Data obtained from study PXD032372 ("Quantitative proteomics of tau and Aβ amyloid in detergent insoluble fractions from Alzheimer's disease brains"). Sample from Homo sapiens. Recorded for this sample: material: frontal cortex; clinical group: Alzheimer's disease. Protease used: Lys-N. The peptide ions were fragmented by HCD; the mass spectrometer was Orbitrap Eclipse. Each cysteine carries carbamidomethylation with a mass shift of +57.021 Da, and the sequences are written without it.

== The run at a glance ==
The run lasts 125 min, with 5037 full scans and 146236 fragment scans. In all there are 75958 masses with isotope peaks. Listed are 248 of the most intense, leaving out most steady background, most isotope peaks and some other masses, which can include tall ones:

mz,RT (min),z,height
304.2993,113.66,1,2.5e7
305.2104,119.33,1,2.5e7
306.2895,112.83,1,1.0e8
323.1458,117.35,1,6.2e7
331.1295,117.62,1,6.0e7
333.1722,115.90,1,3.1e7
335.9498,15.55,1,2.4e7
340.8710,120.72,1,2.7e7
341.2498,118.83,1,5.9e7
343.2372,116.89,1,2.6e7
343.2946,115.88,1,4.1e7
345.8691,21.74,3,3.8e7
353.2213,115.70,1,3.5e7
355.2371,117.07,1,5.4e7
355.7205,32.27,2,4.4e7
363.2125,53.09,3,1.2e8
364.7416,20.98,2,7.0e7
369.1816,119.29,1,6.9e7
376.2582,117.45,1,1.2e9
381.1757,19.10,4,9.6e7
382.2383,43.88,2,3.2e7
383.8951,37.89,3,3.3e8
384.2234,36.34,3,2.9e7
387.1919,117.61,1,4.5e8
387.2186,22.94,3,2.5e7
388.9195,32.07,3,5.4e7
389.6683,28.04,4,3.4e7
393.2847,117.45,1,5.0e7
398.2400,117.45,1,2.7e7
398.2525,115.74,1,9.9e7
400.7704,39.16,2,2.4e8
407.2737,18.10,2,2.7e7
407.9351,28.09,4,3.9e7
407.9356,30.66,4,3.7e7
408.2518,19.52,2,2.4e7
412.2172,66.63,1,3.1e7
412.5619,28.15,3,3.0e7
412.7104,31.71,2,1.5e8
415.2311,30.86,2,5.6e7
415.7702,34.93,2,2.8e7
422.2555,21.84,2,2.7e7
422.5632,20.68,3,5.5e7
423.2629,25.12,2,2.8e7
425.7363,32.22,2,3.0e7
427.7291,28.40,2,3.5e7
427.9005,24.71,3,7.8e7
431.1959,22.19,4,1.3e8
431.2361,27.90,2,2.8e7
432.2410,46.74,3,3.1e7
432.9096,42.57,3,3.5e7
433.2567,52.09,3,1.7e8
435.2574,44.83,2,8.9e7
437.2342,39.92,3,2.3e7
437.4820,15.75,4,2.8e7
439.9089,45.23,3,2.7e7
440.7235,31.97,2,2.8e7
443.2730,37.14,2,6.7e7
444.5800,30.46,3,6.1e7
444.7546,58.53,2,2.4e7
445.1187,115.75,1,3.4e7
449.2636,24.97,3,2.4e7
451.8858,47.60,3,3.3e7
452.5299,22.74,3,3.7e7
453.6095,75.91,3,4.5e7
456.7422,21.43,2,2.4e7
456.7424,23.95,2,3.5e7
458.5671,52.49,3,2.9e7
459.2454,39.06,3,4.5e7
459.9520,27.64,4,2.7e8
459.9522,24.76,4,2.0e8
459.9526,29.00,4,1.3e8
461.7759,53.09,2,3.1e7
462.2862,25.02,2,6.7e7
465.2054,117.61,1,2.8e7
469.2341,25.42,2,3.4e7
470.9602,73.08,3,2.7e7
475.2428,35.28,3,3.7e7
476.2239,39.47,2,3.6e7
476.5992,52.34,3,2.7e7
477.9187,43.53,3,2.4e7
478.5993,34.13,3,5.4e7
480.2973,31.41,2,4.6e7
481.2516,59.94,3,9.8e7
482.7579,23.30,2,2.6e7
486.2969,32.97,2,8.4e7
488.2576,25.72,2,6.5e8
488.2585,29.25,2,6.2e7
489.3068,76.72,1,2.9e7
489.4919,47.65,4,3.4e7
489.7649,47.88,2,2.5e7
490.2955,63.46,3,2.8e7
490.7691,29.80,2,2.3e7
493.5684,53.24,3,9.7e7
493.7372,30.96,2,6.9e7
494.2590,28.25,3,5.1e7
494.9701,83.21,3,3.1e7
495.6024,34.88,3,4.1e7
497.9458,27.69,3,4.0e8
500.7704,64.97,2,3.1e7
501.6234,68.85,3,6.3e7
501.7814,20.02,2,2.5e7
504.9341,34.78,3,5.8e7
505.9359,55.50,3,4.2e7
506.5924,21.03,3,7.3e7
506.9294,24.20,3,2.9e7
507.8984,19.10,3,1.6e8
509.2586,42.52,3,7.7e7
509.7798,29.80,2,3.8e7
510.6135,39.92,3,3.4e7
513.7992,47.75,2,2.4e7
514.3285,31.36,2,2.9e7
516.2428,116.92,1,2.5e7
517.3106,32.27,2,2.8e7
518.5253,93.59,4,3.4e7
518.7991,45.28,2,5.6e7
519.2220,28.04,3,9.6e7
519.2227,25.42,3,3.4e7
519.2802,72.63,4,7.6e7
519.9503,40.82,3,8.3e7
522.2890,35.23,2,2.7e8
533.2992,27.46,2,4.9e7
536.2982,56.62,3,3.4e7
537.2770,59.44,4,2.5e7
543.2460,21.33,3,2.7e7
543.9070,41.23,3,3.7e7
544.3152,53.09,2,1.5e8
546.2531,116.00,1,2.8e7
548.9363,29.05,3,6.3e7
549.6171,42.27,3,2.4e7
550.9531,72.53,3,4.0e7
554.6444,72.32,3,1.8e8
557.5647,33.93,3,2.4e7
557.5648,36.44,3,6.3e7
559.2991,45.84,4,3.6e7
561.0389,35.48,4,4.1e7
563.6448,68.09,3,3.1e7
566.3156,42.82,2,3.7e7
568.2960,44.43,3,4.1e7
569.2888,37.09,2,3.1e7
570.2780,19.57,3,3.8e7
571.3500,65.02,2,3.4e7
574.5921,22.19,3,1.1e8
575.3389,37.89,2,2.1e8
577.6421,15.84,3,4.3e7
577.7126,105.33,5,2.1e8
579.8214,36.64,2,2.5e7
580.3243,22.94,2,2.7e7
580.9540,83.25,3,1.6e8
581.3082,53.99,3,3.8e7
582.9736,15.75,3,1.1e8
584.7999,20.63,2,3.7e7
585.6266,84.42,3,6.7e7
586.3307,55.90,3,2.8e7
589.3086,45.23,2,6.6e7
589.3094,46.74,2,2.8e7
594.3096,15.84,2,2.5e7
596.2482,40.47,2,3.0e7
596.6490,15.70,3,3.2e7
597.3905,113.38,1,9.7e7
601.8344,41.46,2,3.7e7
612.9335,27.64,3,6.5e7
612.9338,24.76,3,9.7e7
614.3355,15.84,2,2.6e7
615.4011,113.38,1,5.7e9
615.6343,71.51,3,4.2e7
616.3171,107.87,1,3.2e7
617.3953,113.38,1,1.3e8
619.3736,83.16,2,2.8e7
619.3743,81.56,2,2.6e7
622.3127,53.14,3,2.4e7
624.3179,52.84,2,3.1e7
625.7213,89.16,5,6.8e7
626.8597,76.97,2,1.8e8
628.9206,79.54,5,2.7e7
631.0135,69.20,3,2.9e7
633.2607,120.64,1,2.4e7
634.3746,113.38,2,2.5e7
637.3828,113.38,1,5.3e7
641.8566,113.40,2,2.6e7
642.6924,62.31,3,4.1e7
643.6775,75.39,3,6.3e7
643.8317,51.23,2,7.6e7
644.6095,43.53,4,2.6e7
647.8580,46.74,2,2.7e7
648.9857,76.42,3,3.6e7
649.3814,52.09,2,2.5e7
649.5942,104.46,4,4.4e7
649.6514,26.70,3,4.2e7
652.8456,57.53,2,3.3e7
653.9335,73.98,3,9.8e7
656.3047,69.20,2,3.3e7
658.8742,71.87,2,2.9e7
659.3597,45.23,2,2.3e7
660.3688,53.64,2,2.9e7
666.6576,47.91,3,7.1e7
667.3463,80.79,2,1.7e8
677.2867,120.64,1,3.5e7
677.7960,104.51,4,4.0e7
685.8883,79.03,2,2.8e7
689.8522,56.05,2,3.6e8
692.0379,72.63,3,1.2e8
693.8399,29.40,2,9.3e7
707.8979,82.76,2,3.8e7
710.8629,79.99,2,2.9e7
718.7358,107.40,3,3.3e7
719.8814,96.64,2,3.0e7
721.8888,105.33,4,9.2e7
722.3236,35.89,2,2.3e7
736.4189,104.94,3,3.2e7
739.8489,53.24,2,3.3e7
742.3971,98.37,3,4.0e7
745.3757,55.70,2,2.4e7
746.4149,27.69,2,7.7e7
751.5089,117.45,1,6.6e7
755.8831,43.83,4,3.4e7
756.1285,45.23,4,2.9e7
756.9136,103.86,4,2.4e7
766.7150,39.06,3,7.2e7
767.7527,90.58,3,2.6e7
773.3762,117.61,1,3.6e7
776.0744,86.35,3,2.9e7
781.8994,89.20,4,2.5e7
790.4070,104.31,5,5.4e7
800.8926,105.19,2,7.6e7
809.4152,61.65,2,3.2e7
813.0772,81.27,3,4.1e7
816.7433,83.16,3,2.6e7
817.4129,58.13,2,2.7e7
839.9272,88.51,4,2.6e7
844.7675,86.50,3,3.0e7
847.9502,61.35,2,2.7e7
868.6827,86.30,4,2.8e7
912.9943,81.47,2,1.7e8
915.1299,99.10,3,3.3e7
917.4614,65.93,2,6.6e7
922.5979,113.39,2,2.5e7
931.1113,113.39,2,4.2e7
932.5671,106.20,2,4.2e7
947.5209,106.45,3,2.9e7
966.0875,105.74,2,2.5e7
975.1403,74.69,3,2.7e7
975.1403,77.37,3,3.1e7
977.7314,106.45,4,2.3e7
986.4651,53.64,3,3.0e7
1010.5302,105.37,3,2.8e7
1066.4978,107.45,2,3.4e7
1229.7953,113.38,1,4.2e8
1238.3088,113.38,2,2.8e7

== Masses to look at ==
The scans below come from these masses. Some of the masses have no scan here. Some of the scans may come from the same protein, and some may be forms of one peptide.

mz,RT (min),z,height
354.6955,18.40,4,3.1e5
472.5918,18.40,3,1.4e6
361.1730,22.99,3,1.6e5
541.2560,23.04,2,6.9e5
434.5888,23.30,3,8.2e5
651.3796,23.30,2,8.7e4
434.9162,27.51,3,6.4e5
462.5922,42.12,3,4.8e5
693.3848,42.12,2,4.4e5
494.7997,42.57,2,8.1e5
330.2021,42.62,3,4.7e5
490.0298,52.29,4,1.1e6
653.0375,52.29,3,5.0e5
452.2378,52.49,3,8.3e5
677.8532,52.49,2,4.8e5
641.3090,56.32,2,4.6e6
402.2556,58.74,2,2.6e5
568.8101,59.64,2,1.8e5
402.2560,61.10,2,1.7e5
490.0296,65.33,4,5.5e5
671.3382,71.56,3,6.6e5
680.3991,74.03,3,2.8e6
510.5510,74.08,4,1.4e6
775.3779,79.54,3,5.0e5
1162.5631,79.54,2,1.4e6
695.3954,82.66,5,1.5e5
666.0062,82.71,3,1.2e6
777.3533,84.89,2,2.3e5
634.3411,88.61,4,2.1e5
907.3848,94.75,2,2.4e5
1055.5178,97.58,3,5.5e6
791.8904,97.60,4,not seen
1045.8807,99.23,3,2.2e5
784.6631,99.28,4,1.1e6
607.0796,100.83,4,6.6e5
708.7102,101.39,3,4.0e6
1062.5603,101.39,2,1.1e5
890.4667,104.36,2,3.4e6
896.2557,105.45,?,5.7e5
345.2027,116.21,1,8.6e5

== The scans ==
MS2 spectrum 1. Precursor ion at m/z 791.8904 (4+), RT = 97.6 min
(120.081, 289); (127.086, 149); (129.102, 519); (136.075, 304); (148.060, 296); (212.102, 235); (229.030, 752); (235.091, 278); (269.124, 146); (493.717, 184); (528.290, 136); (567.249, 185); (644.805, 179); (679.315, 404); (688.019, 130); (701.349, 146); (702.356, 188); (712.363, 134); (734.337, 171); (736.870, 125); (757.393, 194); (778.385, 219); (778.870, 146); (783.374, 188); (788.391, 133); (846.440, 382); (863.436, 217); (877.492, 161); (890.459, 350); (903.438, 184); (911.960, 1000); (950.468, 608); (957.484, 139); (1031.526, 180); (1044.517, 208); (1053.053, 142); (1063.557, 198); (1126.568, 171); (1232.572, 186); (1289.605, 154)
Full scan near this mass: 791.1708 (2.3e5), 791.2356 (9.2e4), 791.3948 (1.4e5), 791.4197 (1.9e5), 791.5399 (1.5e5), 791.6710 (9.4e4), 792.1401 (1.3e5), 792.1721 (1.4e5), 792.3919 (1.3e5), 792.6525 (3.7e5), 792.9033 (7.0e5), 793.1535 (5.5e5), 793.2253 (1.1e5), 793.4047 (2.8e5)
Putative IDs:
1. KSPEEGAETPVYLALLPPDAEGPHGQFVSE | 60%
2. none of these | 40%
Source protein: Carbonyl reductase [NADPH] 1 (CBR1, P16152), if the peptide is right
Assignments: 120.081 imm F, 136.075 imm Y, 148.060 y1, 235.091 y2, 644.805 b12++, 701.349 b13++, 736.870 b14++, 1031.526 b20-NH3++

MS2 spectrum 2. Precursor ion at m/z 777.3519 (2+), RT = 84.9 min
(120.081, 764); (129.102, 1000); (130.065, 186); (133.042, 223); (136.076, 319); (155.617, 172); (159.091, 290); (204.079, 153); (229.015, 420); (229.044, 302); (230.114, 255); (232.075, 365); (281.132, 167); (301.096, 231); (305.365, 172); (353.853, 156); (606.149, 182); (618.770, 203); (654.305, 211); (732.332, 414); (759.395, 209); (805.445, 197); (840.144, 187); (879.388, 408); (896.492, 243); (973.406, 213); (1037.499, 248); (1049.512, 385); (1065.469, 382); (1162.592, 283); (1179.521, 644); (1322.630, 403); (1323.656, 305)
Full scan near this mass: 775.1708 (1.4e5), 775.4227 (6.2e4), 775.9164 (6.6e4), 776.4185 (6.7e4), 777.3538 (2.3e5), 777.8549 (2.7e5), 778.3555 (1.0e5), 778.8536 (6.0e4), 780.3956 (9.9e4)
Putative IDs:
1. ACCIARFWNQLD | 99%
Source protein: Microtubule-associated protein 6 (MAP6, Q96JE9)
Assignments: 120.081 imm F, 133.042 imm C(cam), 159.091 imm W, 204.079 a2, 232.075 b2, 654.305 b10++, 732.332 b6, 879.388 b7, 1049.512 y8, 1065.469 b8, 1162.592 y9, 1179.521 b9, 1322.630 y10

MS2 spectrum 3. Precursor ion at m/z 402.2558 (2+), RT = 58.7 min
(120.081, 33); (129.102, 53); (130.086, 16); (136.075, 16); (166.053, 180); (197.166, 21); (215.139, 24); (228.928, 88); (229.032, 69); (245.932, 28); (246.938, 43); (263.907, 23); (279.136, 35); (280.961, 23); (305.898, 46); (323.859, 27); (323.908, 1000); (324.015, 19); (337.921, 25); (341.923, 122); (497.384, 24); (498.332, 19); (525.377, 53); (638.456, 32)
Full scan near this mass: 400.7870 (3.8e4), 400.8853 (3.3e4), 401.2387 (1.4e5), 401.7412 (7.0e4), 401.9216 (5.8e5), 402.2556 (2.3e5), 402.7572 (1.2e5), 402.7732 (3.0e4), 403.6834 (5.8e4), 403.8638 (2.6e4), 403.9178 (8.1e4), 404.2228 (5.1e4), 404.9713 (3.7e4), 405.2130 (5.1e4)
Putative IDs:
1. KLIVALM[Oxidation] | 45%
2. none of these | 55%
Source protein: Annexin A5 (ANXA5, P08758), if the peptide is right
Assignments: 166.053 y1, 215.139 y2-CH4SO, 279.136 y2, 497.384 a5, 498.332 y5-CH4SO, 525.377 b5, 638.456 b6

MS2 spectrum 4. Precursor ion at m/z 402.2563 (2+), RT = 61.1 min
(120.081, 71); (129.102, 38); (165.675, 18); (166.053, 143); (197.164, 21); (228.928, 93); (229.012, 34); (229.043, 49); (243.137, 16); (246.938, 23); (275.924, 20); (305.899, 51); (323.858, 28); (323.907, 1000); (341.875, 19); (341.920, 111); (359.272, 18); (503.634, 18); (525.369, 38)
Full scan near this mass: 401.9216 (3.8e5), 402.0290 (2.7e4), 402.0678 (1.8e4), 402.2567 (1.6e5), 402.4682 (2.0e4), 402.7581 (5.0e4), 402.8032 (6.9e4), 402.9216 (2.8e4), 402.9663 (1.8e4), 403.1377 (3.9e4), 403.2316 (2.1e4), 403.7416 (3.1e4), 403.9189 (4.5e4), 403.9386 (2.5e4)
Putative IDs:
1. KLIVALM[Oxidation] | 45%
2. none of these | 55%
Source protein: Annexin A5 (ANXA5, P08758), if the peptide is right
Assignments: 166.053 y1, 525.369 b5

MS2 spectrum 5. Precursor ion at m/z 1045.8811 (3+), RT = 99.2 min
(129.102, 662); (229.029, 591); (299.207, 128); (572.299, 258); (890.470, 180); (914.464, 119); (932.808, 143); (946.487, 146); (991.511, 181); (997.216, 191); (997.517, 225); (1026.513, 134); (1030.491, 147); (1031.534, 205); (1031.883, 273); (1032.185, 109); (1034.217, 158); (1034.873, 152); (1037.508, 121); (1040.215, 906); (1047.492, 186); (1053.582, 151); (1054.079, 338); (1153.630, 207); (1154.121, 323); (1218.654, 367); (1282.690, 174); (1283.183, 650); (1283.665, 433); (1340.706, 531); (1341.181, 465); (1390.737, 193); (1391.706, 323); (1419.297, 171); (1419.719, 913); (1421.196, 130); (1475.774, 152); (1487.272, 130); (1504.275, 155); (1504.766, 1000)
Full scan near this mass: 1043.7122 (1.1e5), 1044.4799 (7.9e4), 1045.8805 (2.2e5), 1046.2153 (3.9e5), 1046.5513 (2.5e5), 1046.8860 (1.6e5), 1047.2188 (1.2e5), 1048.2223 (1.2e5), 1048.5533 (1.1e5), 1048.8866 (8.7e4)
Putative IDs:
1. KGLGTDEESILTLLTSRSNAQRQEISAAF | 90%
Source protein: Annexin A5 (ANXA5, P08758)
Assignments: 299.207 b3, 572.299 b6, 946.487 y17++, 1030.491 b10, 1031.534 y9-H2O, 1040.215 p-NH3+++, 1053.582 y19++, 1054.079 y19++ isotope, 1153.630 y21++, 1282.690 y23++, 1340.706 b13-NH3, 1475.774 y27++, 1504.275 y28++

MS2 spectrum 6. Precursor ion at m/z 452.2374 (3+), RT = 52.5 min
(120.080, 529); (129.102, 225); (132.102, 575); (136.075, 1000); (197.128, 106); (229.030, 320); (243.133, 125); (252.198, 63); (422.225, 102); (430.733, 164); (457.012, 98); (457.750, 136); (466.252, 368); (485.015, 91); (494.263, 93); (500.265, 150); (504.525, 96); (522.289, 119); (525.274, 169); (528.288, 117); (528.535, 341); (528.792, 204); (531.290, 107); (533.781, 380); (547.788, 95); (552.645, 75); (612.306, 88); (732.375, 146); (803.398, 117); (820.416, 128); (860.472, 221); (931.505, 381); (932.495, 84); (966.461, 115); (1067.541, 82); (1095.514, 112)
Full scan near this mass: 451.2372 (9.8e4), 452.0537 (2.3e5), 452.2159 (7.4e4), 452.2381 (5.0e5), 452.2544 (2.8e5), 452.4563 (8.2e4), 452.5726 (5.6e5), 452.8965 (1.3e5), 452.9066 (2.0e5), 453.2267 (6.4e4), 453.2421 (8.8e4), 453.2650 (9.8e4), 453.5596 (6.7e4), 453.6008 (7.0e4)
Putative IDs:
1. KPSRLYDAYEL | 90%
Source protein: Annexin A5 (ANXA5, P08758)
Assignments: 132.102 y1, 136.075 imm Y, 243.133 y2-H2O, 422.225 b7-NH3++, 430.733 b7++, 466.252 b8++, 547.788 b9++, 612.306 b10++, 860.472 b7, 931.505 b8

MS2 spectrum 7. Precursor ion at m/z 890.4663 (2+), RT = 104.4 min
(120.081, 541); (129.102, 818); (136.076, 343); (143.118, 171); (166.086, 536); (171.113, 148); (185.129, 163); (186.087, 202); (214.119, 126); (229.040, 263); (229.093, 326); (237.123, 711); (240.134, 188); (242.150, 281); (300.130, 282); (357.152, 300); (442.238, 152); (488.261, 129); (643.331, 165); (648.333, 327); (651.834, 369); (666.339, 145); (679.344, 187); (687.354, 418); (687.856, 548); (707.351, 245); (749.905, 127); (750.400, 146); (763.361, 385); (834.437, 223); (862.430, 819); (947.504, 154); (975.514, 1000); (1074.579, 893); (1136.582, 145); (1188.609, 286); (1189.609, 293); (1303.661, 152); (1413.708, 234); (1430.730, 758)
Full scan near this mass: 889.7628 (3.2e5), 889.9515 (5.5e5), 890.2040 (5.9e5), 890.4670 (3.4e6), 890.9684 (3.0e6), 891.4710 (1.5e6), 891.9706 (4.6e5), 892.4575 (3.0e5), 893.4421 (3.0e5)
Putative IDs:
1. KEYGGLDVLVNNAGIAF | 99%
Source protein: Carbonyl reductase [NADPH] 1 (CBR1, P16152)
Assignments: 120.081 imm F, 136.076 imm Y, 143.118 int(GL-CO), 166.086 y1, 171.113 int(GL), 185.129 int(IA), 186.087 int(NA), 214.119 int(VN), 229.093 int(NN), 237.123 y2, 240.134 b2-H2O, 242.150 int(AGI), 300.130 int(NNA), 357.152 int(NNAG), 488.261 b9++, 643.331 b12-NH3++, 648.333 b6, 651.834 b12++, 687.354 b13++, 687.856 b13++ isotope, 707.351 b14-NH3++, 763.361 b7, 834.437 a8, 862.430 b8, 975.514 b9, 1074.579 b10, 1188.609 b11, 1189.609 b11 isotope, 1413.708 b14-NH3, 1430.730 b14

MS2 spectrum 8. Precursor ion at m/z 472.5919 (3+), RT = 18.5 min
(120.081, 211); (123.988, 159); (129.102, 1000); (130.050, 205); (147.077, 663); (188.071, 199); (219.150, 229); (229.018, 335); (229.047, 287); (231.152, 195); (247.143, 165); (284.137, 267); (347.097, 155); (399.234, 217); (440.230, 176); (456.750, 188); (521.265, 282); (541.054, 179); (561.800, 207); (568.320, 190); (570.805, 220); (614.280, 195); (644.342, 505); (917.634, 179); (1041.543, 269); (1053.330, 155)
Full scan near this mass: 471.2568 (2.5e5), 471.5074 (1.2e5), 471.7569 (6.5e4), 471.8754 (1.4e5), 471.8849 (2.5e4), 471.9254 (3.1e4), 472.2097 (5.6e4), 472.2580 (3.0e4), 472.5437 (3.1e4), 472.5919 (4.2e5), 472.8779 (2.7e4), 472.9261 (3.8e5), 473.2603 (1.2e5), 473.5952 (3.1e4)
Putative IDs:
1. KFVEDTKKGVHQ | 99%
Source protein: Carbonyl reductase [NADPH] 1 (CBR1, P16152)
Assignments: 120.081 imm F, 130.050 y1-NH3, 147.077 y1, 219.150 int(FV-CO), 247.143 int(FV), 284.137 y2, 399.234 y7++, 440.230 y4, 456.750 y8++, 521.265 y9++, 561.800 y10-H2O++, 568.320 y5, 570.805 y10++, 644.342 y11++, 1041.543 y9

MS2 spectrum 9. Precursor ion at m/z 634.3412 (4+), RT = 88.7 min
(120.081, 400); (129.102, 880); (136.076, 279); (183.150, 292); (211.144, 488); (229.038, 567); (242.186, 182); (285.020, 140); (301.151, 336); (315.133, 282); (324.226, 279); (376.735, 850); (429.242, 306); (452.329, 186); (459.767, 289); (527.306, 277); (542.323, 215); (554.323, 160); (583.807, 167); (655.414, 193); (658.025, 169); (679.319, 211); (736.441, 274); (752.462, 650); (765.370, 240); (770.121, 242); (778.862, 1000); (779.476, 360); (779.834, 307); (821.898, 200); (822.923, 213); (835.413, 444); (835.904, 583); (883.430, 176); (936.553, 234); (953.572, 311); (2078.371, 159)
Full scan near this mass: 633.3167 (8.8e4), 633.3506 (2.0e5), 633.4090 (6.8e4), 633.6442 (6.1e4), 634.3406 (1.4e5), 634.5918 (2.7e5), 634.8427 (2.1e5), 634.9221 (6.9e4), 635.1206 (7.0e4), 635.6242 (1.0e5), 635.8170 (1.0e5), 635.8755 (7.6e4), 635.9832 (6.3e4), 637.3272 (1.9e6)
Putative IDs:
1. KTNFFGTRDVCTELLPLIKPQG | 90%
Source protein: Carbonyl reductase [NADPH] 1 (CBR1, P16152)
Assignments: 120.081 imm F, 301.151 y3, 324.226 int(LLP), 376.735 y7++, 429.242 y4, 542.323 y5, 583.807 b10++, 655.414 y6, 752.462 y7, 778.862 b13++, 835.413 b14++, 883.430 b15-NH3++

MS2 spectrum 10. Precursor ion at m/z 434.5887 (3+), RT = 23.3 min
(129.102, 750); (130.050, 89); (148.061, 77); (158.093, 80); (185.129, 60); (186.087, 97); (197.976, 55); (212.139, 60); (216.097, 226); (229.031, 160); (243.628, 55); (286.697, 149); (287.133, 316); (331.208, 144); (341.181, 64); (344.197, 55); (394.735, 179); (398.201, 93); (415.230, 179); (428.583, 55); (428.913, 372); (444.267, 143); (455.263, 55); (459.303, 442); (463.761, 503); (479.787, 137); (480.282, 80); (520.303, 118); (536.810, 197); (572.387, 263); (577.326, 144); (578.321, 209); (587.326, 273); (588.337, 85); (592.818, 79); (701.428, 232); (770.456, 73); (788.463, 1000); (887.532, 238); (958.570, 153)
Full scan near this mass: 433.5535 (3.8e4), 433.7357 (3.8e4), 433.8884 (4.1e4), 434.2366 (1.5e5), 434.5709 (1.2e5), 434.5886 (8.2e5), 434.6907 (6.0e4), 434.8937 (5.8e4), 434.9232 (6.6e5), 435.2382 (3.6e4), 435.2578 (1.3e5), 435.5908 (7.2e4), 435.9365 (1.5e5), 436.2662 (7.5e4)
Putative IDs:
1. KTNAVSEIKRVG | 99%
Source protein: Drebrin-like protein (DBNL, Q9UJU6)
Assignments: 158.093 int(NA-CO), 186.087 int(NA), 212.139 b2-H2O, 216.097 int(TN), 286.697 y5++, 287.133 int(TNA), 331.208 y3, 344.197 b3, 394.735 y7++, 398.201 b4-NH3, 415.230 b4, 428.583 p-H2O+++, 428.913 p-NH3+++, 444.267 y8++, 459.303 y4, 479.787 y9++, 536.810 y10++, 572.387 y5, 578.321 y11-H2O++, 587.326 y11++, 701.428 y6, 770.456 y7-H2O, 788.463 y7, 887.532 y8, 958.570 y9

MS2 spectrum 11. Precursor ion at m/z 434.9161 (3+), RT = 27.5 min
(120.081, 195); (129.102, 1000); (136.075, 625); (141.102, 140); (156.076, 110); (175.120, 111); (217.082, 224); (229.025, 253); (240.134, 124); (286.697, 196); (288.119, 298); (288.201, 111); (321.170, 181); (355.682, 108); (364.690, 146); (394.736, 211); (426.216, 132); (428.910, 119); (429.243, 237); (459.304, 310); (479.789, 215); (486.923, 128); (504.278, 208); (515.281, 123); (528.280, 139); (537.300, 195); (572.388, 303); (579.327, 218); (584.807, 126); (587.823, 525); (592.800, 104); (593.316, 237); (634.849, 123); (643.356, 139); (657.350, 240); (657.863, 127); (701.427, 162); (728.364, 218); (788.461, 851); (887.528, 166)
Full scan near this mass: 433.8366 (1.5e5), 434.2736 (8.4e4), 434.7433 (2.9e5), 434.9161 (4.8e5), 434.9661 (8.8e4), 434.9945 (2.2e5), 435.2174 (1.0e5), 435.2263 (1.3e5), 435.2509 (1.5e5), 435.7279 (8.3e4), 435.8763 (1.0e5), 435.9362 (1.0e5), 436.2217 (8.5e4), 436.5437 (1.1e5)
Relative to scan 10, this peptide measures about 0.98 Da heavier. Recurring here: scan 10's y4, y5, y5++, y6, y7, y7++, y8 and y9++. Shifted by that mass, divided by the ion's charge: that scan's y10++ to 537.300, y11++ to 587.823.
Putative IDs:
1. KTN[Deamidated]AVSEIKRVG | 98%
Source protein: Drebrin-like protein (DBNL, Q9UJU6)
Assignments: 286.697 y5++, 288.119 int(TN[Deamidated]A), 394.736 y7++, 428.910 p-H2O+++, 429.243 p-NH3+++, 459.304 y4, 479.789 y9++, 515.281 b5, 537.300 y10++, 572.388 y5, 587.823 y11++, 701.427 y6, 788.461 y7, 887.528 y8

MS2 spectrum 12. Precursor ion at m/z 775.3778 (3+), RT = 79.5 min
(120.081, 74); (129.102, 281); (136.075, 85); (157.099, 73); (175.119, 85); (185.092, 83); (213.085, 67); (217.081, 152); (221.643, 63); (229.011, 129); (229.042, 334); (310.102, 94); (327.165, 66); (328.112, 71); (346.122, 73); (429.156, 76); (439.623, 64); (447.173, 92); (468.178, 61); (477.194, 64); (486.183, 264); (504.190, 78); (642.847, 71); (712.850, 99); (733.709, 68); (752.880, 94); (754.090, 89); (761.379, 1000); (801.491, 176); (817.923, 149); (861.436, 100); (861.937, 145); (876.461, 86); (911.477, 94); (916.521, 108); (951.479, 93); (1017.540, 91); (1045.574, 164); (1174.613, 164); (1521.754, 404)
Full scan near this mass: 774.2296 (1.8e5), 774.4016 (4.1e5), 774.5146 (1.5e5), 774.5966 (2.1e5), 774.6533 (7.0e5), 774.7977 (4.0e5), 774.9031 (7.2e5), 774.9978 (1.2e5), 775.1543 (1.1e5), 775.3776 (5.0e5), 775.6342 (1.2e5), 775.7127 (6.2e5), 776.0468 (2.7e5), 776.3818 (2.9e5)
Putative IDs:
1. [Acetyl]-STDTGVSLPSYEEDQGSKLIR | 99%
Source protein: HIG1 domain family member 1A, mitochondrial (HIGD1A, Q9Y241)
Assignments: 129.102 int(GV-CO), 136.075 imm Y, 157.099 int(GV), 175.119 y1, 185.092 int(PS), 213.085 b2-H2O, 217.081 int(TD), 328.112 b3-H2O, 346.122 b3, 429.156 b4-H2O, 447.173 b4, 477.194 int(PSYE), 486.183 b5-H2O, 504.190 b5, 712.850 y12++, 752.880 y13-NH3++, 761.379 y13++, 801.491 y7, 817.923 y14++, 861.436 y15++, 861.937 y15++ isotope, 916.521 y8, 1045.574 y9, 1174.613 y10, 1521.754 y13

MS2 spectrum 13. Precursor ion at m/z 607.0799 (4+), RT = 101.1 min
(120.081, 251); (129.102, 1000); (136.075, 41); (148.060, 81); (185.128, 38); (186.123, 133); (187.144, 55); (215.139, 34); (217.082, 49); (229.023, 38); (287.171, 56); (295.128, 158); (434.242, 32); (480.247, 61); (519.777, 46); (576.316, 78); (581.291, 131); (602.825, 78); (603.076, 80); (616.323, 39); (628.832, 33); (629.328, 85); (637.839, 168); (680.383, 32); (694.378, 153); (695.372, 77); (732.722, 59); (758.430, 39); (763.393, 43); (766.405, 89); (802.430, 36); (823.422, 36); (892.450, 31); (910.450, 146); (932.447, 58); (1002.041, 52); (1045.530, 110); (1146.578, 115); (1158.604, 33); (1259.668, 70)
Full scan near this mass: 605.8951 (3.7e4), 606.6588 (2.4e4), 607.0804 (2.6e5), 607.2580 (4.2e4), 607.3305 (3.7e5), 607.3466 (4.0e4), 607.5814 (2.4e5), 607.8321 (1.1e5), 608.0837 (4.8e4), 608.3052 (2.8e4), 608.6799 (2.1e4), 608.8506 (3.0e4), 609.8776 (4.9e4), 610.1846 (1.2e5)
Putative IDs:
1. KTLFGRDLLDDLKSELTGKFE | 99%
Source protein: Annexin A5 (ANXA5, P08758)
Assignments: 120.081 imm F, 148.060 y1, 186.123 int(GK), 187.144 int(TL-CO), 215.139 int(TL), 217.082 int(SE), 287.171 int(TGK), 295.128 y2, 434.242 int(TGKF), 480.247 y4, 519.777 y9++, 576.316 y10++, 581.291 y5, 602.825 p-NH3++++, 603.076 p-NH3++++ isotope, 628.832 b11-H2O++, 629.328 b11-NH3++, 637.839 b11++, 694.378 y6, 732.722 y19+++, 758.430 b13++, 766.405 y20+++, 823.422 y7, 892.450 y8-H2O, 910.450 y8, 1002.041 b18++

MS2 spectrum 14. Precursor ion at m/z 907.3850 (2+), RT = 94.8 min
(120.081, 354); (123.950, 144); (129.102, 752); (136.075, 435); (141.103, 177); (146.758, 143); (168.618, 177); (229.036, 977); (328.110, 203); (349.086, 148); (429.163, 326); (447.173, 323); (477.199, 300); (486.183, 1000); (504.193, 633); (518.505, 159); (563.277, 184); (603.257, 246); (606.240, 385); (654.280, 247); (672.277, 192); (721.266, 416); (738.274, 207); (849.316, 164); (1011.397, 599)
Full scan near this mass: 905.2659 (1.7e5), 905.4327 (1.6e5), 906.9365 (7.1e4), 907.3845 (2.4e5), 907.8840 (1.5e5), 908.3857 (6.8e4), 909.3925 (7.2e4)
Against scan 12, this peptide measures about 510.36 Da lighter. Recurring here: that scan's b4 and b5. Moved by the same mass: scan 12's y13 to 1011.397 (y9 here).
Putative IDs:
1. [Acetyl]-STDTGVSLPSYEEDQGS | 90%
Source protein: HIG1 domain family member 1A, mitochondrial (HIGD1A, Q9Y241)
Assignments: 136.075 imm Y, 328.110 b3-H2O, 429.163 b4-H2O, 447.173 b4, 477.199 int(PSYE), 486.183 b5-H2O, 504.193 b5, 603.257 b6, 606.240 int(PSYEE), 672.277 b7-H2O, 721.266 int(PSYEED), 1011.397 y9

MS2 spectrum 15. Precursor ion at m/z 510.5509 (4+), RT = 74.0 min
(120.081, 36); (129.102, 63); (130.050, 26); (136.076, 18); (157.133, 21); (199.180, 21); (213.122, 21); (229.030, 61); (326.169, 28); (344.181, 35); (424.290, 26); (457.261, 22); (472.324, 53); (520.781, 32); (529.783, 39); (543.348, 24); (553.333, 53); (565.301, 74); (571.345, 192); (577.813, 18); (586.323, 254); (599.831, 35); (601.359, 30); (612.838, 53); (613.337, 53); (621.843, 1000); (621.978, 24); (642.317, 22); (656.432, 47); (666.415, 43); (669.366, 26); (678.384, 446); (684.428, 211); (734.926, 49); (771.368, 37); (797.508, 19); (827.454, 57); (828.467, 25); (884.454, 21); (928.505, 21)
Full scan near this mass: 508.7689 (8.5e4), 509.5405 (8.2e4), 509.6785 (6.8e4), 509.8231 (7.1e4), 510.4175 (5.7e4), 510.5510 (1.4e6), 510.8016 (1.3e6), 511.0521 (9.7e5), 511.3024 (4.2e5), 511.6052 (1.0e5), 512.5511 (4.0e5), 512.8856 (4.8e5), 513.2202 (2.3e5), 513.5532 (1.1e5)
Putative IDs:
1. KVLTEIIASRTPEELRAI | 90%
Source protein: Annexin A5 (ANXA5, P08758)
Assignments: 326.169 int(LTE-H2O), 344.181 int(LTE), 424.290 b4-H2O, 457.261 int(LTEI), 472.324 y4, 543.348 a5, 553.333 b5-H2O, 571.345 b5, 577.813 y10-NH3++, 586.323 y10++, 601.359 y5, 612.838 y11-H2O++, 613.337 y11-NH3++, 621.843 y11++, 656.432 a6, 666.415 b6-H2O, 678.384 y12++, 684.428 b6, 734.926 y13++, 797.508 b7, 827.454 y7, 928.505 y8

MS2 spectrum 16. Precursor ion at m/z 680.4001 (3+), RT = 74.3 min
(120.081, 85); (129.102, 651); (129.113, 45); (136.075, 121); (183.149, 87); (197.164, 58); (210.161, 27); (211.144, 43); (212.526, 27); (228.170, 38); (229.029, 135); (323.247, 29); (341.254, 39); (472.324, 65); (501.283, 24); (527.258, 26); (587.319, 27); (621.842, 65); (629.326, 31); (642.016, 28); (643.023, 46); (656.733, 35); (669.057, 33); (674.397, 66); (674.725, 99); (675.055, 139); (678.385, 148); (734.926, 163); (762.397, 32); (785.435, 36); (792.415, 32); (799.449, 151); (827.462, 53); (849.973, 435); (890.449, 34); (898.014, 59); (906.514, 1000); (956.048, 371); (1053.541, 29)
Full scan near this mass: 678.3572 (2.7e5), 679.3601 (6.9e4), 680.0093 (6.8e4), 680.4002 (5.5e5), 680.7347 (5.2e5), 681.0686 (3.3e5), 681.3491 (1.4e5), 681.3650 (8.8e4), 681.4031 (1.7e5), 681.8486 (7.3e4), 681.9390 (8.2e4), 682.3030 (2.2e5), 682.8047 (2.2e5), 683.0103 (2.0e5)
The same neutral mass as scan 15, at another charge and at about the same time. The peaks in common include that scan's y4, y7, y11++, y12++ and y13++.
Putative IDs:
1. KVLTEIIASRTPEELRAI | 99%
Source protein: Annexin A5 (ANXA5, P08758)
Assignments: 129.113 imm R, 210.161 b2-H2O, 211.144 b2-NH3, 228.170 b2, 323.247 b3-H2O, 341.254 b3, 472.324 y4, 621.842 y11++, 674.397 p-H2O+++, 674.725 p-NH3+++, 675.055 p-NH3+++ isotope, 678.385 y12++, 734.926 y13++, 799.449 y14++, 827.462 y7, 849.973 y15++, 906.514 y16++, 956.048 y17++

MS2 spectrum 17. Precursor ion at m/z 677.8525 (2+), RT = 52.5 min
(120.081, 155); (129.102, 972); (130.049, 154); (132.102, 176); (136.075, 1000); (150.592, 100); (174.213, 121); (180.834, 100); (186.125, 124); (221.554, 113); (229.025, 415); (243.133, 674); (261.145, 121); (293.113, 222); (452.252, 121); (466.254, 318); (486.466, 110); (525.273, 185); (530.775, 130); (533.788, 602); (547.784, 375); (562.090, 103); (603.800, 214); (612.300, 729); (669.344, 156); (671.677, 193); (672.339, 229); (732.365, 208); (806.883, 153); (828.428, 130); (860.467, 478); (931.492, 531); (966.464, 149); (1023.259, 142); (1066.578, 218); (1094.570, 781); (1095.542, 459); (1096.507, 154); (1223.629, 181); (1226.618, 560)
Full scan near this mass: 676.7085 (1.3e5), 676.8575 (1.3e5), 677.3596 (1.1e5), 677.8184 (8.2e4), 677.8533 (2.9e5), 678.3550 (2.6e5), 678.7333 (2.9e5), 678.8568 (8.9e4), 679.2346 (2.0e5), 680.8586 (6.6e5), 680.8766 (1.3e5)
Same neutral mass as scan 6, in a different charge state and at about the same time. Shared peaks include that scan's b7, b8, b8++, b9++, b10++ and y1.
Putative IDs:
1. KPSRLYDAYEL | 99%
Source protein: Annexin A5 (ANXA5, P08758)
Assignments: 132.102 y1, 136.075 imm Y, 243.133 y2-H2O, 261.145 y2, 293.113 int(YE), 466.254 b8++, 547.784 b9++, 603.800 b10-NH3++, 612.300 b10++, 669.344 p-NH3++, 732.365 int(PSRLYD), 860.467 b7, 931.492 b8, 1094.570 b9, 1223.629 b10, 1226.618 y10

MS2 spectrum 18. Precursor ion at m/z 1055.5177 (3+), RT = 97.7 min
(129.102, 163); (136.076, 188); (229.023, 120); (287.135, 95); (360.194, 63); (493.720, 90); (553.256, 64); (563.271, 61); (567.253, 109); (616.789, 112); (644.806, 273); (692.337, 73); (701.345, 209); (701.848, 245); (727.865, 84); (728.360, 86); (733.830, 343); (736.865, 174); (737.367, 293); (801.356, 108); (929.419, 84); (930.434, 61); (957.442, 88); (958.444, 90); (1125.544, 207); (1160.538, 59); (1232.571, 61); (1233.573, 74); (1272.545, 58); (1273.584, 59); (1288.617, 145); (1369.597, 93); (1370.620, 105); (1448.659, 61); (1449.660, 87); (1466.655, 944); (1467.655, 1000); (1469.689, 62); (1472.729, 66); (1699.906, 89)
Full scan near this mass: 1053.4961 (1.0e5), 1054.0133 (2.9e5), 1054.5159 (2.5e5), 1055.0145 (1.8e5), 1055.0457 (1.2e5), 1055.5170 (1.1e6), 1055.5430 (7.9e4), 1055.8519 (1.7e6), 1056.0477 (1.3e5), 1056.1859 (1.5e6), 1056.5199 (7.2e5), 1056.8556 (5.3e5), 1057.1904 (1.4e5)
Putative IDs:
1. KSPEEGAETPVYLALLPPDAEGPHGQFVSE | 90%
Source protein: Carbonyl reductase [NADPH] 1 (CBR1, P16152)
Assignments: 136.076 imm Y, 360.194 int(PVY), 553.256 b5-H2O, 563.271 b11++, 644.806 b12++, 692.337 b13-H2O++, 701.345 b13++, 701.848 b13++ isotope, 727.865 b14-H2O++, 728.360 b14-NH3++, 733.830 y14++, 736.865 b14++, 737.367 b14++ isotope, 929.419 b9, 957.442 y9, 958.444 y9 isotope, 1125.544 b11, 1272.545 y12, 1288.617 b12, 1369.597 y13, 1448.659 y14-H2O, 1449.660 y14-H2O isotope, 1466.655 y14, 1467.655 y14 isotope, 1472.729 b14

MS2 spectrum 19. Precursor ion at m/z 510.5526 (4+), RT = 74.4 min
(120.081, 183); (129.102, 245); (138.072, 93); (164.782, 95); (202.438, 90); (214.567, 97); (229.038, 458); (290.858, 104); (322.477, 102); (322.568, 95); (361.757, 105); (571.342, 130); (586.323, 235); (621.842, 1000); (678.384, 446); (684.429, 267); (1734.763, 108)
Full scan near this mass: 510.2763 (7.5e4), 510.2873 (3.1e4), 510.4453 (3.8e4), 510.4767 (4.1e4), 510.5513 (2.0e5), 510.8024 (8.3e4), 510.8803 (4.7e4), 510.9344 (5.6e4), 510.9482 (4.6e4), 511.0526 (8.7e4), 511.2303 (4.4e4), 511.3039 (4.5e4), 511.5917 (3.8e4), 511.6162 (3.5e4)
Same precursor as scan 15 and at about the same time. Shared peaks include that scan's b5, b6, y10++, y11++ and y12++.
Putative IDs:
1. KVLTEIIASRTPEELRAI | 60%
2. none of these | 40%
Source protein: Annexin A5 (ANXA5, P08758), if the peptide is right
Assignments: 571.342 b5, 586.323 y10++, 621.842 y11++, 678.384 y12++, 684.429 b6

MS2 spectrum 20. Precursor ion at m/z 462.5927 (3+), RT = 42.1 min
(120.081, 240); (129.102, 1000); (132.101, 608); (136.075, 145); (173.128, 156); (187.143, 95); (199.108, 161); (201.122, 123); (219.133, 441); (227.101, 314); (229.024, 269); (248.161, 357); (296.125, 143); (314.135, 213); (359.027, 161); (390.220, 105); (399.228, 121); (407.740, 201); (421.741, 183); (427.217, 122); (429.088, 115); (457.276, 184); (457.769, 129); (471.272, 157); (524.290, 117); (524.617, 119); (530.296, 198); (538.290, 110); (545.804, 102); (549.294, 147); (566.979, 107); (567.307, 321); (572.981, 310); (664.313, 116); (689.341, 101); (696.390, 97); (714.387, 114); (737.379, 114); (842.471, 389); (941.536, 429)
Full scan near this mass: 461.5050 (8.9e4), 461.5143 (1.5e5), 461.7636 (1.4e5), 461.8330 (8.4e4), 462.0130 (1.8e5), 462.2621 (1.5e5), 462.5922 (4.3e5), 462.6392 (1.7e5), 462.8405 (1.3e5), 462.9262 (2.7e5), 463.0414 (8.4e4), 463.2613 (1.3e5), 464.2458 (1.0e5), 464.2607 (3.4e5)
Putative IDs:
1. KVKDQGSVVPESL | 90%
Source protein: Microtubule-associated protein 6 (MAP6, Q96JE9)
Assignments: 132.101 y1, 201.122 y2-H2O, 219.133 y2, 296.125 int(PES-H2O), 314.135 int(PES), 421.741 b8++, 427.217 y4-H2O, 471.272 b9++, 842.471 b8, 941.536 b9

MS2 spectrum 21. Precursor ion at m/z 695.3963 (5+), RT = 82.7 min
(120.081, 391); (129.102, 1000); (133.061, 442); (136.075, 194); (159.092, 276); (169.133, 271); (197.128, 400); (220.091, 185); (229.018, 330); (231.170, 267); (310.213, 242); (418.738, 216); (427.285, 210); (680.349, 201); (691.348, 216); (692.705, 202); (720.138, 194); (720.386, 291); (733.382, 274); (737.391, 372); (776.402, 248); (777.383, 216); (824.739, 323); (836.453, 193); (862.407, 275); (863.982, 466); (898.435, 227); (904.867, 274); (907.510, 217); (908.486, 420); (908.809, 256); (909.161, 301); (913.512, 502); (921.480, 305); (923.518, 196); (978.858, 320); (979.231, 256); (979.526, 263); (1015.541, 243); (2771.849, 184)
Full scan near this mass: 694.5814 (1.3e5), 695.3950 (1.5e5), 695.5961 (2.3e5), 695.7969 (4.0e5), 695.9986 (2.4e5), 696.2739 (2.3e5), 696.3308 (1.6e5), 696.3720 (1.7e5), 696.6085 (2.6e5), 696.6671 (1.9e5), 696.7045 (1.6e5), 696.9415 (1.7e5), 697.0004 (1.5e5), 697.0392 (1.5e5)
Putative IDs:
1. KVHDSAVVAPVKNQGPVVPESVKNQDPILPVLV | 90%
Source protein: Microtubule-associated protein 6 (MAP6, Q96JE9)
Assignments: 231.170 y2, 310.213 int(LPV), 418.738 b8++, 427.285 y4, 737.391 b7, 836.453 b8, 863.982 b17++, 907.510 b9, 908.486 b26+++, 913.512 b18++

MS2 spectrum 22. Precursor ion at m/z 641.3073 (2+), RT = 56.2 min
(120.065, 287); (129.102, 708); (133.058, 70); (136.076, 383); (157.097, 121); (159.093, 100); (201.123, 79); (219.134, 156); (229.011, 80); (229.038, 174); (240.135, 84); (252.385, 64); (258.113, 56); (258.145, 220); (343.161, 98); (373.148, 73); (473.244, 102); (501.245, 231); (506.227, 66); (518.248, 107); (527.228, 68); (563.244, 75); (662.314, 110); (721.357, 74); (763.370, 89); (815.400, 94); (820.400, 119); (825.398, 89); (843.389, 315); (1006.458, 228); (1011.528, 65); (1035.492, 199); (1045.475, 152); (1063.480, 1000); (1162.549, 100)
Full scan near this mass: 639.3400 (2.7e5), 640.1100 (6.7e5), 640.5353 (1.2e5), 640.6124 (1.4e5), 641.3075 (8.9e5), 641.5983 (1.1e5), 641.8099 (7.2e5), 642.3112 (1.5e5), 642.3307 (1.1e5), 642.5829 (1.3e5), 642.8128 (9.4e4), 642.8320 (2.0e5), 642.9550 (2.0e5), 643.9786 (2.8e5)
Putative IDs:
1. KEGWPSSAYGVT | 99%
Source protein: Carbonyl reductase [NADPH] 1 (CBR1, P16152)
Assignments: 120.065 y1, 129.102 int(GV-CO), 136.076 imm Y, 157.097 int(GV), 159.093 imm W, 201.123 y2-H2O, 219.134 y2, 240.135 b2-H2O, 258.145 b2, 343.161 int(PSSA), 373.148 int(EGW), 501.245 b4, 506.227 int(PSSAY), 563.244 int(PSSAYG), 763.370 y8-H2O, 815.400 a8, 825.398 b8-H2O, 843.389 b8, 1006.458 b9, 1035.492 a10, 1045.475 b10-H2O, 1063.480 b10, 1162.549 b11

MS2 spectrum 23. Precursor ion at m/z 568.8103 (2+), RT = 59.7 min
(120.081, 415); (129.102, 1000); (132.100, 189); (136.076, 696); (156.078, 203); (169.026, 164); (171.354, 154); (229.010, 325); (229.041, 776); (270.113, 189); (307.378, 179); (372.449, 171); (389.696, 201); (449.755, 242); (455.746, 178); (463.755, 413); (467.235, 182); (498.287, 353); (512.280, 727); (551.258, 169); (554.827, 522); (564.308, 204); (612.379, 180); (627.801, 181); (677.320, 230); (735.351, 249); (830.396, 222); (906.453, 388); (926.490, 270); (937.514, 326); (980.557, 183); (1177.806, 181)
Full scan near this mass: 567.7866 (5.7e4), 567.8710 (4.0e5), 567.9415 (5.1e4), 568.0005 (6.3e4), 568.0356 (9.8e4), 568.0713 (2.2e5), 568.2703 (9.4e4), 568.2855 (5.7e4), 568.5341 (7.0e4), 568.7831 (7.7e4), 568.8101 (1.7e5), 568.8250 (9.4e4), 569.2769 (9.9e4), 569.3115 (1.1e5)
Putative IDs: unassigned

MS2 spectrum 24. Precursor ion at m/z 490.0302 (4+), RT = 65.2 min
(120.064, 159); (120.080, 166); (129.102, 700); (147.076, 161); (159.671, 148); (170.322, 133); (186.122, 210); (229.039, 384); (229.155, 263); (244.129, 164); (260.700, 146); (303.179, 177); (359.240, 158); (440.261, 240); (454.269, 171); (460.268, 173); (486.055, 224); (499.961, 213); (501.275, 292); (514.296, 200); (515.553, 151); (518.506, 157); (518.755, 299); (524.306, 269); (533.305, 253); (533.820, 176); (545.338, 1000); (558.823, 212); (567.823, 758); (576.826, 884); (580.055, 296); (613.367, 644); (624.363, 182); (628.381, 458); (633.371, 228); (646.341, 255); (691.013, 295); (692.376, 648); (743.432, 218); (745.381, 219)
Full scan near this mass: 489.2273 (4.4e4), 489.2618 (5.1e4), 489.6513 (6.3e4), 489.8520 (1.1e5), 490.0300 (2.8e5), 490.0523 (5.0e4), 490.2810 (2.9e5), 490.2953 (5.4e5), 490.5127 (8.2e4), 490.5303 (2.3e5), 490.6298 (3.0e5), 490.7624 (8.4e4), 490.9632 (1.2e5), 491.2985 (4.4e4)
Putative IDs:
1. KPQGRVVNVSSIM[Oxidation]SVRAL | 90%
Source protein: Carbonyl reductase [NADPH] 1 (CBR1, P16152)
Assignments: 359.240 y3, 440.261 b8++, 524.306 b10-H2O++, 533.305 b10++, 545.338 y5, 567.823 b11-H2O++, 576.826 b11++, 624.363 b12-H2O++, 628.381 y6-CH4SO, 633.371 b12++, 692.376 y6

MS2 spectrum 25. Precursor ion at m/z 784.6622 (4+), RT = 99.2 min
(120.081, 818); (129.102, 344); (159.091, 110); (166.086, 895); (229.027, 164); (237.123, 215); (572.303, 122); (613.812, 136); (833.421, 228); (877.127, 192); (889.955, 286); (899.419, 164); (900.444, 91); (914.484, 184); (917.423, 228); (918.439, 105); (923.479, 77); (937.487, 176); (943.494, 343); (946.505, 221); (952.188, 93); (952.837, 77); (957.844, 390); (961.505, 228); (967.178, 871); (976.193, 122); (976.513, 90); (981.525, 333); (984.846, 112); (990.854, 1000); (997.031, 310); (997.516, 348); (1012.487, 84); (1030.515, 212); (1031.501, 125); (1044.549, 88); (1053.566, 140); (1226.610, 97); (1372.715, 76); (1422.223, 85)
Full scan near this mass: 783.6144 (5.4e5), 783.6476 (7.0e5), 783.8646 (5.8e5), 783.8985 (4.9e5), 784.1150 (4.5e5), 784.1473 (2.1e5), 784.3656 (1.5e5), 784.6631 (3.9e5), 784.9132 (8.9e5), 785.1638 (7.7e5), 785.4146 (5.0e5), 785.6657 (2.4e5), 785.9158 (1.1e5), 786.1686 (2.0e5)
The same neutral mass as scan 5, in a different charge state and at about the same time. The peaks in common include scan 5's b6, y17++ and y19++.
Putative IDs:
1. KGLGTDEESILTLLTSRSNAQRQEISAAF | 90%
Source protein: Annexin A5 (ANXA5, P08758)
Assignments: 120.081 imm F, 166.086 y1, 237.123 y2, 572.303 b6, 613.812 b12-H2O++, 833.421 y15++, 889.955 y16++, 899.419 b9-H2O, 914.484 b25+++, 917.423 b9, 937.487 y17-H2O++, 943.494 b26+++, 946.505 y17++, 967.178 b27+++, 990.854 b28+++, 997.031 y18++, 1012.487 b10-H2O, 1030.515 b10, 1044.549 y19-H2O++, 1053.566 y19++, 1226.610 b12-H2O

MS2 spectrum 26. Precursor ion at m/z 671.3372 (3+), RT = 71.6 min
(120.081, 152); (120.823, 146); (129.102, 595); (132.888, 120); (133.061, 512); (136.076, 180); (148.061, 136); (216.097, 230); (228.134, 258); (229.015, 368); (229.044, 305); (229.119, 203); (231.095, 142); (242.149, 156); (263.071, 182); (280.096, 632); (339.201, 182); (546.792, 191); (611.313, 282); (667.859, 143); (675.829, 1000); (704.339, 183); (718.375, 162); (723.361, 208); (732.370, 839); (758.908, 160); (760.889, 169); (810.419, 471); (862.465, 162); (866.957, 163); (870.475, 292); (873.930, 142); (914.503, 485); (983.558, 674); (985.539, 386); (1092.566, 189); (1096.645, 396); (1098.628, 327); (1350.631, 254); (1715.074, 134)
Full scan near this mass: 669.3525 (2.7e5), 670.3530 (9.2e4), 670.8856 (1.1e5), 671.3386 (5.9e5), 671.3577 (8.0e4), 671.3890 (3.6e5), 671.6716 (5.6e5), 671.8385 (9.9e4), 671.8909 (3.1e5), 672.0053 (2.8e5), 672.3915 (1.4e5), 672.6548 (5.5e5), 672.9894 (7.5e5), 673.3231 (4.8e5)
Putative IDs:
1. KFRSETITEEELVGLM[Oxidation]N | 99%
Source protein: Carbonyl reductase [NADPH] 1 (CBR1, P16152)
Assignments: 120.081 imm F, 133.061 y1, 216.097 y2-CH4SO, 231.095 int(ET), 263.071 y2-NH3, 280.096 y2, 546.792 b9++, 611.313 b10++, 675.829 b11++, 723.361 b12-H2O++, 732.370 b12++, 810.419 b14++, 862.465 b7, 866.957 b15++, 1092.566 b9, 1350.631 b11

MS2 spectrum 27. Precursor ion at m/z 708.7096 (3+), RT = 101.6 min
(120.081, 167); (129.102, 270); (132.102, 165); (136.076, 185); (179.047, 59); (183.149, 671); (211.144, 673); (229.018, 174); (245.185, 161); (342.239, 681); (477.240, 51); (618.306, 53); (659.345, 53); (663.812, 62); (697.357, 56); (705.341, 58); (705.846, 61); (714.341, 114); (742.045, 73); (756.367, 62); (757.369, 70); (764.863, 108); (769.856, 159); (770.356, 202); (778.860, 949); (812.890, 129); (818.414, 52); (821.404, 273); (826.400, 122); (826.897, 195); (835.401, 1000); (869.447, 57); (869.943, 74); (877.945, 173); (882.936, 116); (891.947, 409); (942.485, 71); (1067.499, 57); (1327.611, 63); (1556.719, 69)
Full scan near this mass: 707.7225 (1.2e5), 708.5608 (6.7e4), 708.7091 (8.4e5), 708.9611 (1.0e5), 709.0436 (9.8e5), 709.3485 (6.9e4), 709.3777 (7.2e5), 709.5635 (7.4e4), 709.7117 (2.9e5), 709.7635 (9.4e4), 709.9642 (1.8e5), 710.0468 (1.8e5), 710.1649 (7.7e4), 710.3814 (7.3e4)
Relative to scan 9, the neutral mass is about 410.23 Da lighter. Recurring here: that scan's b13++ and b14++. Shifted by that mass: scan 9's y6 to 245.185 (y2 here), y7 to 342.239 (y3 here).
Putative IDs:
1. KTNFFGTRDVCTELLPLI | 90%
Source protein: Carbonyl reductase [NADPH] 1 (CBR1, P16152)
Assignments: 120.081 imm F, 132.102 y1, 183.149 int(LP-CO), 211.144 int(LP), 245.185 y2, 342.239 y3, 663.812 b11++, 705.341 b12-H2O++, 705.846 b12-H2O++ isotope, 714.341 b12++, 769.856 b13-H2O++, 770.356 b13-NH3++, 778.860 b13++, 826.400 b14-H2O++, 826.897 b14-NH3++, 835.401 b14++, 882.936 b15-H2O++, 891.947 b15++, 1556.719 b13

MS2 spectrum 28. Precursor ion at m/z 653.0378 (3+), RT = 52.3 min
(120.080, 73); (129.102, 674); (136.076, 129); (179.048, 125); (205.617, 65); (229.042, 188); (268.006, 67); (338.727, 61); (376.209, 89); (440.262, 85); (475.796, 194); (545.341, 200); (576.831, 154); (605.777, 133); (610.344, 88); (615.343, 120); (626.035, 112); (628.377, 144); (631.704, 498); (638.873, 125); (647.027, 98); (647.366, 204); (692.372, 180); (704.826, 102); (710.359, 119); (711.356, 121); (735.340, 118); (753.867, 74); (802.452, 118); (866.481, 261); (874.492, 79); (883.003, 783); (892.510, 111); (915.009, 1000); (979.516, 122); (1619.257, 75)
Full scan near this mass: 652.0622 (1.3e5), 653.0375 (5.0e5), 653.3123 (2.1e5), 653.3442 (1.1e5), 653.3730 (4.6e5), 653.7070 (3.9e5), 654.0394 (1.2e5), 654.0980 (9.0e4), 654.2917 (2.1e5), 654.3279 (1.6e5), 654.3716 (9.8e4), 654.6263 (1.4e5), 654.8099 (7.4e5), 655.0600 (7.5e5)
Same neutral mass as scan 24, in a different charge state, but 13 min earlier. Recurring here: that scan's b8++, b11++, y5 and y6.
Putative IDs:
1. KPQGRVVNVSSIM[Oxidation]SVRAL | 99%
Source protein: Carbonyl reductase [NADPH] 1 (CBR1, P16152)
Assignments: 440.262 b8++, 545.341 y5, 576.831 b11++, 610.344 y17+++, 628.377 y6-CH4SO, 631.704 p-CH4SO+++, 647.366 p-NH3+++, 692.372 y6, 802.452 y15++, 866.481 y16++, 883.003 y17-CH4SO++, 915.009 y17++, 979.516 y9

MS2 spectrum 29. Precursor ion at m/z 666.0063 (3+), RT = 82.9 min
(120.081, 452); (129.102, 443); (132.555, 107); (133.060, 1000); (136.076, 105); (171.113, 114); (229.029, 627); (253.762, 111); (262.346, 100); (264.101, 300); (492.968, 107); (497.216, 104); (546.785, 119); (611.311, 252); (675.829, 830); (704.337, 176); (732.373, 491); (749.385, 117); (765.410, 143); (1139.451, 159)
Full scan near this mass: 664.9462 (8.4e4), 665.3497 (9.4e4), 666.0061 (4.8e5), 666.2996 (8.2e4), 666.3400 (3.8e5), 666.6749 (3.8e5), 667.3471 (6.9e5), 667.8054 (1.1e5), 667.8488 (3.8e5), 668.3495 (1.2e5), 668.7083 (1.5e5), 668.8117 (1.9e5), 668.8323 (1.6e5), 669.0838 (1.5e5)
Relative to scan 26, the neutral mass is about 15.99 Da lighter. The peaks in common include that scan's b9++, b10++, b11++, b12++ and y1. Moved by the same mass: that scan's y2 to 264.101.
Putative IDs:
1. KFRSETITEEELVGLMN | 90%
Source protein: Carbonyl reductase [NADPH] 1 (CBR1, P16152)
Assignments: 120.081 imm F, 133.060 y1, 171.113 int(GL), 264.101 y2, 546.785 b9++, 611.311 b10++, 675.829 b11++, 732.373 b12++, 749.385 b6

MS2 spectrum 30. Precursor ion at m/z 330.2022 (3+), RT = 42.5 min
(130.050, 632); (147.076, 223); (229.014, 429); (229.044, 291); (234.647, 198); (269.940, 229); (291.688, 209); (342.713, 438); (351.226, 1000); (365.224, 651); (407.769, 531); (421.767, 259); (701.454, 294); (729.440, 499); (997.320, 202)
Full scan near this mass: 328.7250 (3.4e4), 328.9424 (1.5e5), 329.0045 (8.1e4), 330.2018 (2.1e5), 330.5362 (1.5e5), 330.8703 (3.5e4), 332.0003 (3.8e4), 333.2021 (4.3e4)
Putative IDs:
1. KLRSPFLQ | 85%
2. none of these | 15%
Source protein: Drebrin-like protein (DBNL, Q9UJU6)
Assignments: 130.050 y1-NH3, 147.076 y1, 234.647 b4-NH3++, 291.688 b5++, 365.224 b6++, 421.767 b7++, 729.440 b6

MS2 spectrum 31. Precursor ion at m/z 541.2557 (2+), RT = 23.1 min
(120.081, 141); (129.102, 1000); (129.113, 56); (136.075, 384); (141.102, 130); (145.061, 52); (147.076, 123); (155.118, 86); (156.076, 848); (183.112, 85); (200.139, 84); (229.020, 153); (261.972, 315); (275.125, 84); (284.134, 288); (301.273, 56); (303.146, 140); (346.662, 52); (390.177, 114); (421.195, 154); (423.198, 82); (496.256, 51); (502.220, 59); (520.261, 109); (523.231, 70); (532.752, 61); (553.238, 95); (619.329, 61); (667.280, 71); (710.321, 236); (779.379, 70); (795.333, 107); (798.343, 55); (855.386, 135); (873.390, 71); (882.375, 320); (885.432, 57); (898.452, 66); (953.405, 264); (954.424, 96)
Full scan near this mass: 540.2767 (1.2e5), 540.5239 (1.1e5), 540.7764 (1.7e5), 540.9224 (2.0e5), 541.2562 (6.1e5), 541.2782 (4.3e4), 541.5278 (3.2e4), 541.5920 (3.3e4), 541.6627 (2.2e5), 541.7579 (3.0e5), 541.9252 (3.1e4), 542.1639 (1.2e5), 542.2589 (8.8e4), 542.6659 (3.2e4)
Putative IDs:
1. KASGANYSFH | 99%
Source protein: Drebrin-like protein (DBNL, Q9UJU6)
Assignments: 120.081 imm F, 136.075 imm Y, 145.061 int(SG), 156.076 y1, 183.112 b2-NH3, 200.139 b2, 303.146 y2, 390.177 y3, 532.752 p-NH3++, 553.238 y4, 667.280 y5, 779.379 b8, 795.333 y7, 882.375 y8, 953.405 y9

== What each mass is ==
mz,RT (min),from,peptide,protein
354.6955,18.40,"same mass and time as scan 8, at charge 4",KFVEDTKKGVHQ,CBR1
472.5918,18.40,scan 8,KFVEDTKKGVHQ,CBR1
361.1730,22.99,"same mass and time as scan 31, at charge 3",KASGANYSFH,DBNL
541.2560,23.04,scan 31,KASGANYSFH,DBNL
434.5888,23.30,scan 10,KTNAVSEIKRVG,DBNL
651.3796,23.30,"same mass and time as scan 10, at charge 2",KTNAVSEIKRVG,DBNL
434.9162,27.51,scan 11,KTN[Deamidated]AVSEIKRVG,DBNL
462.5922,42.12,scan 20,KVKDQGSVVPESL,MAP6
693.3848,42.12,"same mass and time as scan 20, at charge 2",KVKDQGSVVPESL,MAP6
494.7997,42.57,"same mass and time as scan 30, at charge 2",KLRSPFLQ,DBNL
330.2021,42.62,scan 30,KLRSPFLQ,DBNL
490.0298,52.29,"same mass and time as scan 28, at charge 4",KPQGRVVNVSSIM[Oxidation]SVRAL,CBR1
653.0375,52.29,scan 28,KPQGRVVNVSSIM[Oxidation]SVRAL,CBR1
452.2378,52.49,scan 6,KPSRLYDAYEL,ANXA5
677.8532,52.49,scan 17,KPSRLYDAYEL,ANXA5
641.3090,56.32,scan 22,KEGWPSSAYGVT,CBR1
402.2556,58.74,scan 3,KLIVALM[Oxidation] (only a guess),"ANXA5, if the peptide is right"
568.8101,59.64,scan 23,not assigned,-
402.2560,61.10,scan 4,KLIVALM[Oxidation] (only a guess),"ANXA5, if the peptide is right"
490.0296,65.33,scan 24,KPQGRVVNVSSIM[Oxidation]SVRAL,CBR1
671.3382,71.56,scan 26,KFRSETITEEELVGLM[Oxidation]N,CBR1
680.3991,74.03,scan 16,KVLTEIIASRTPEELRAI,ANXA5
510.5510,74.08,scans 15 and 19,KVLTEIIASRTPEELRAI,ANXA5
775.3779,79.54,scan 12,[Acetyl]-STDTGVSLPSYEEDQGSKLIR,HIGD1A
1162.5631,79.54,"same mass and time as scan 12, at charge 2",[Acetyl]-STDTGVSLPSYEEDQGSKLIR,HIGD1A
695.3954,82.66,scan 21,KVHDSAVVAPVKNQGPVVPESVKNQDPILPVLV,MAP6
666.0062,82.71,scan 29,KFRSETITEEELVGLMN,CBR1
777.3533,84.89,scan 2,ACCIARFWNQLD,MAP6
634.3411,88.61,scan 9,KTNFFGTRDVCTELLPLIKPQG,CBR1
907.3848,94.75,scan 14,[Acetyl]-STDTGVSLPSYEEDQGS,HIGD1A
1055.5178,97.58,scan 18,KSPEEGAETPVYLALLPPDAEGPHGQFVSE,CBR1
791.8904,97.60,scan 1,KSPEEGAETPVYLALLPPDAEGPHGQFVSE (uncertain),"CBR1, if the peptide is right"
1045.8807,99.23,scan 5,KGLGTDEESILTLLTSRSNAQRQEISAAF,ANXA5
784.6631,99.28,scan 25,KGLGTDEESILTLLTSRSNAQRQEISAAF,ANXA5
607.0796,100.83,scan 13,KTLFGRDLLDDLKSELTGKFE,ANXA5
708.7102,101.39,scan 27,KTNFFGTRDVCTELLPLI,CBR1
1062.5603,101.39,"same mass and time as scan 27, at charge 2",KTNFFGTRDVCTELLPLI,CBR1
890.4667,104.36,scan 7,KEYGGLDVLVNNAGIAF,CBR1
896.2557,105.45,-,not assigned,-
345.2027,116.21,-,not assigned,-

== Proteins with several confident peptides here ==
- Scans 2, 20 and 21: 3 peptides of Microtubule-associated protein 6 (MAP6, Q96JE9). These scans cover residues 9-20, 547-559 and 692-724 of its 813 residues.
- Scans 5, 6, 13, 15, 16, 17 and 25: 4 peptides of Annexin A5 (ANXA5, P08758). These scans cover residues 29-78, 86-96 and 108-125 of its 320 residues. Scans 3, 4 and 19 may belong here too.
- Scans 7, 8, 9, 18, 22, 24, 26, 27, 28 and 29: 8 peptides of Carbonyl reductase [NADPH] 1 (CBR1, P16152). These scans cover residues 79-95, 112-147, 157-197 and 242-271 of its 277 residues. Scan 1 may belong here too.
- Scans 10, 11, 30 and 31: 3 peptides of Drebrin-like protein (DBNL, Q9UJU6). These scans cover residues 134-143, 164-175 and 280-287 of its 430 residues.
- Scans 12 and 14: 2 peptides of HIG1 domain family member 1A, mitochondrial (HIGD1A, Q9Y241). These scans cover residues 2-22 of its 93 residues.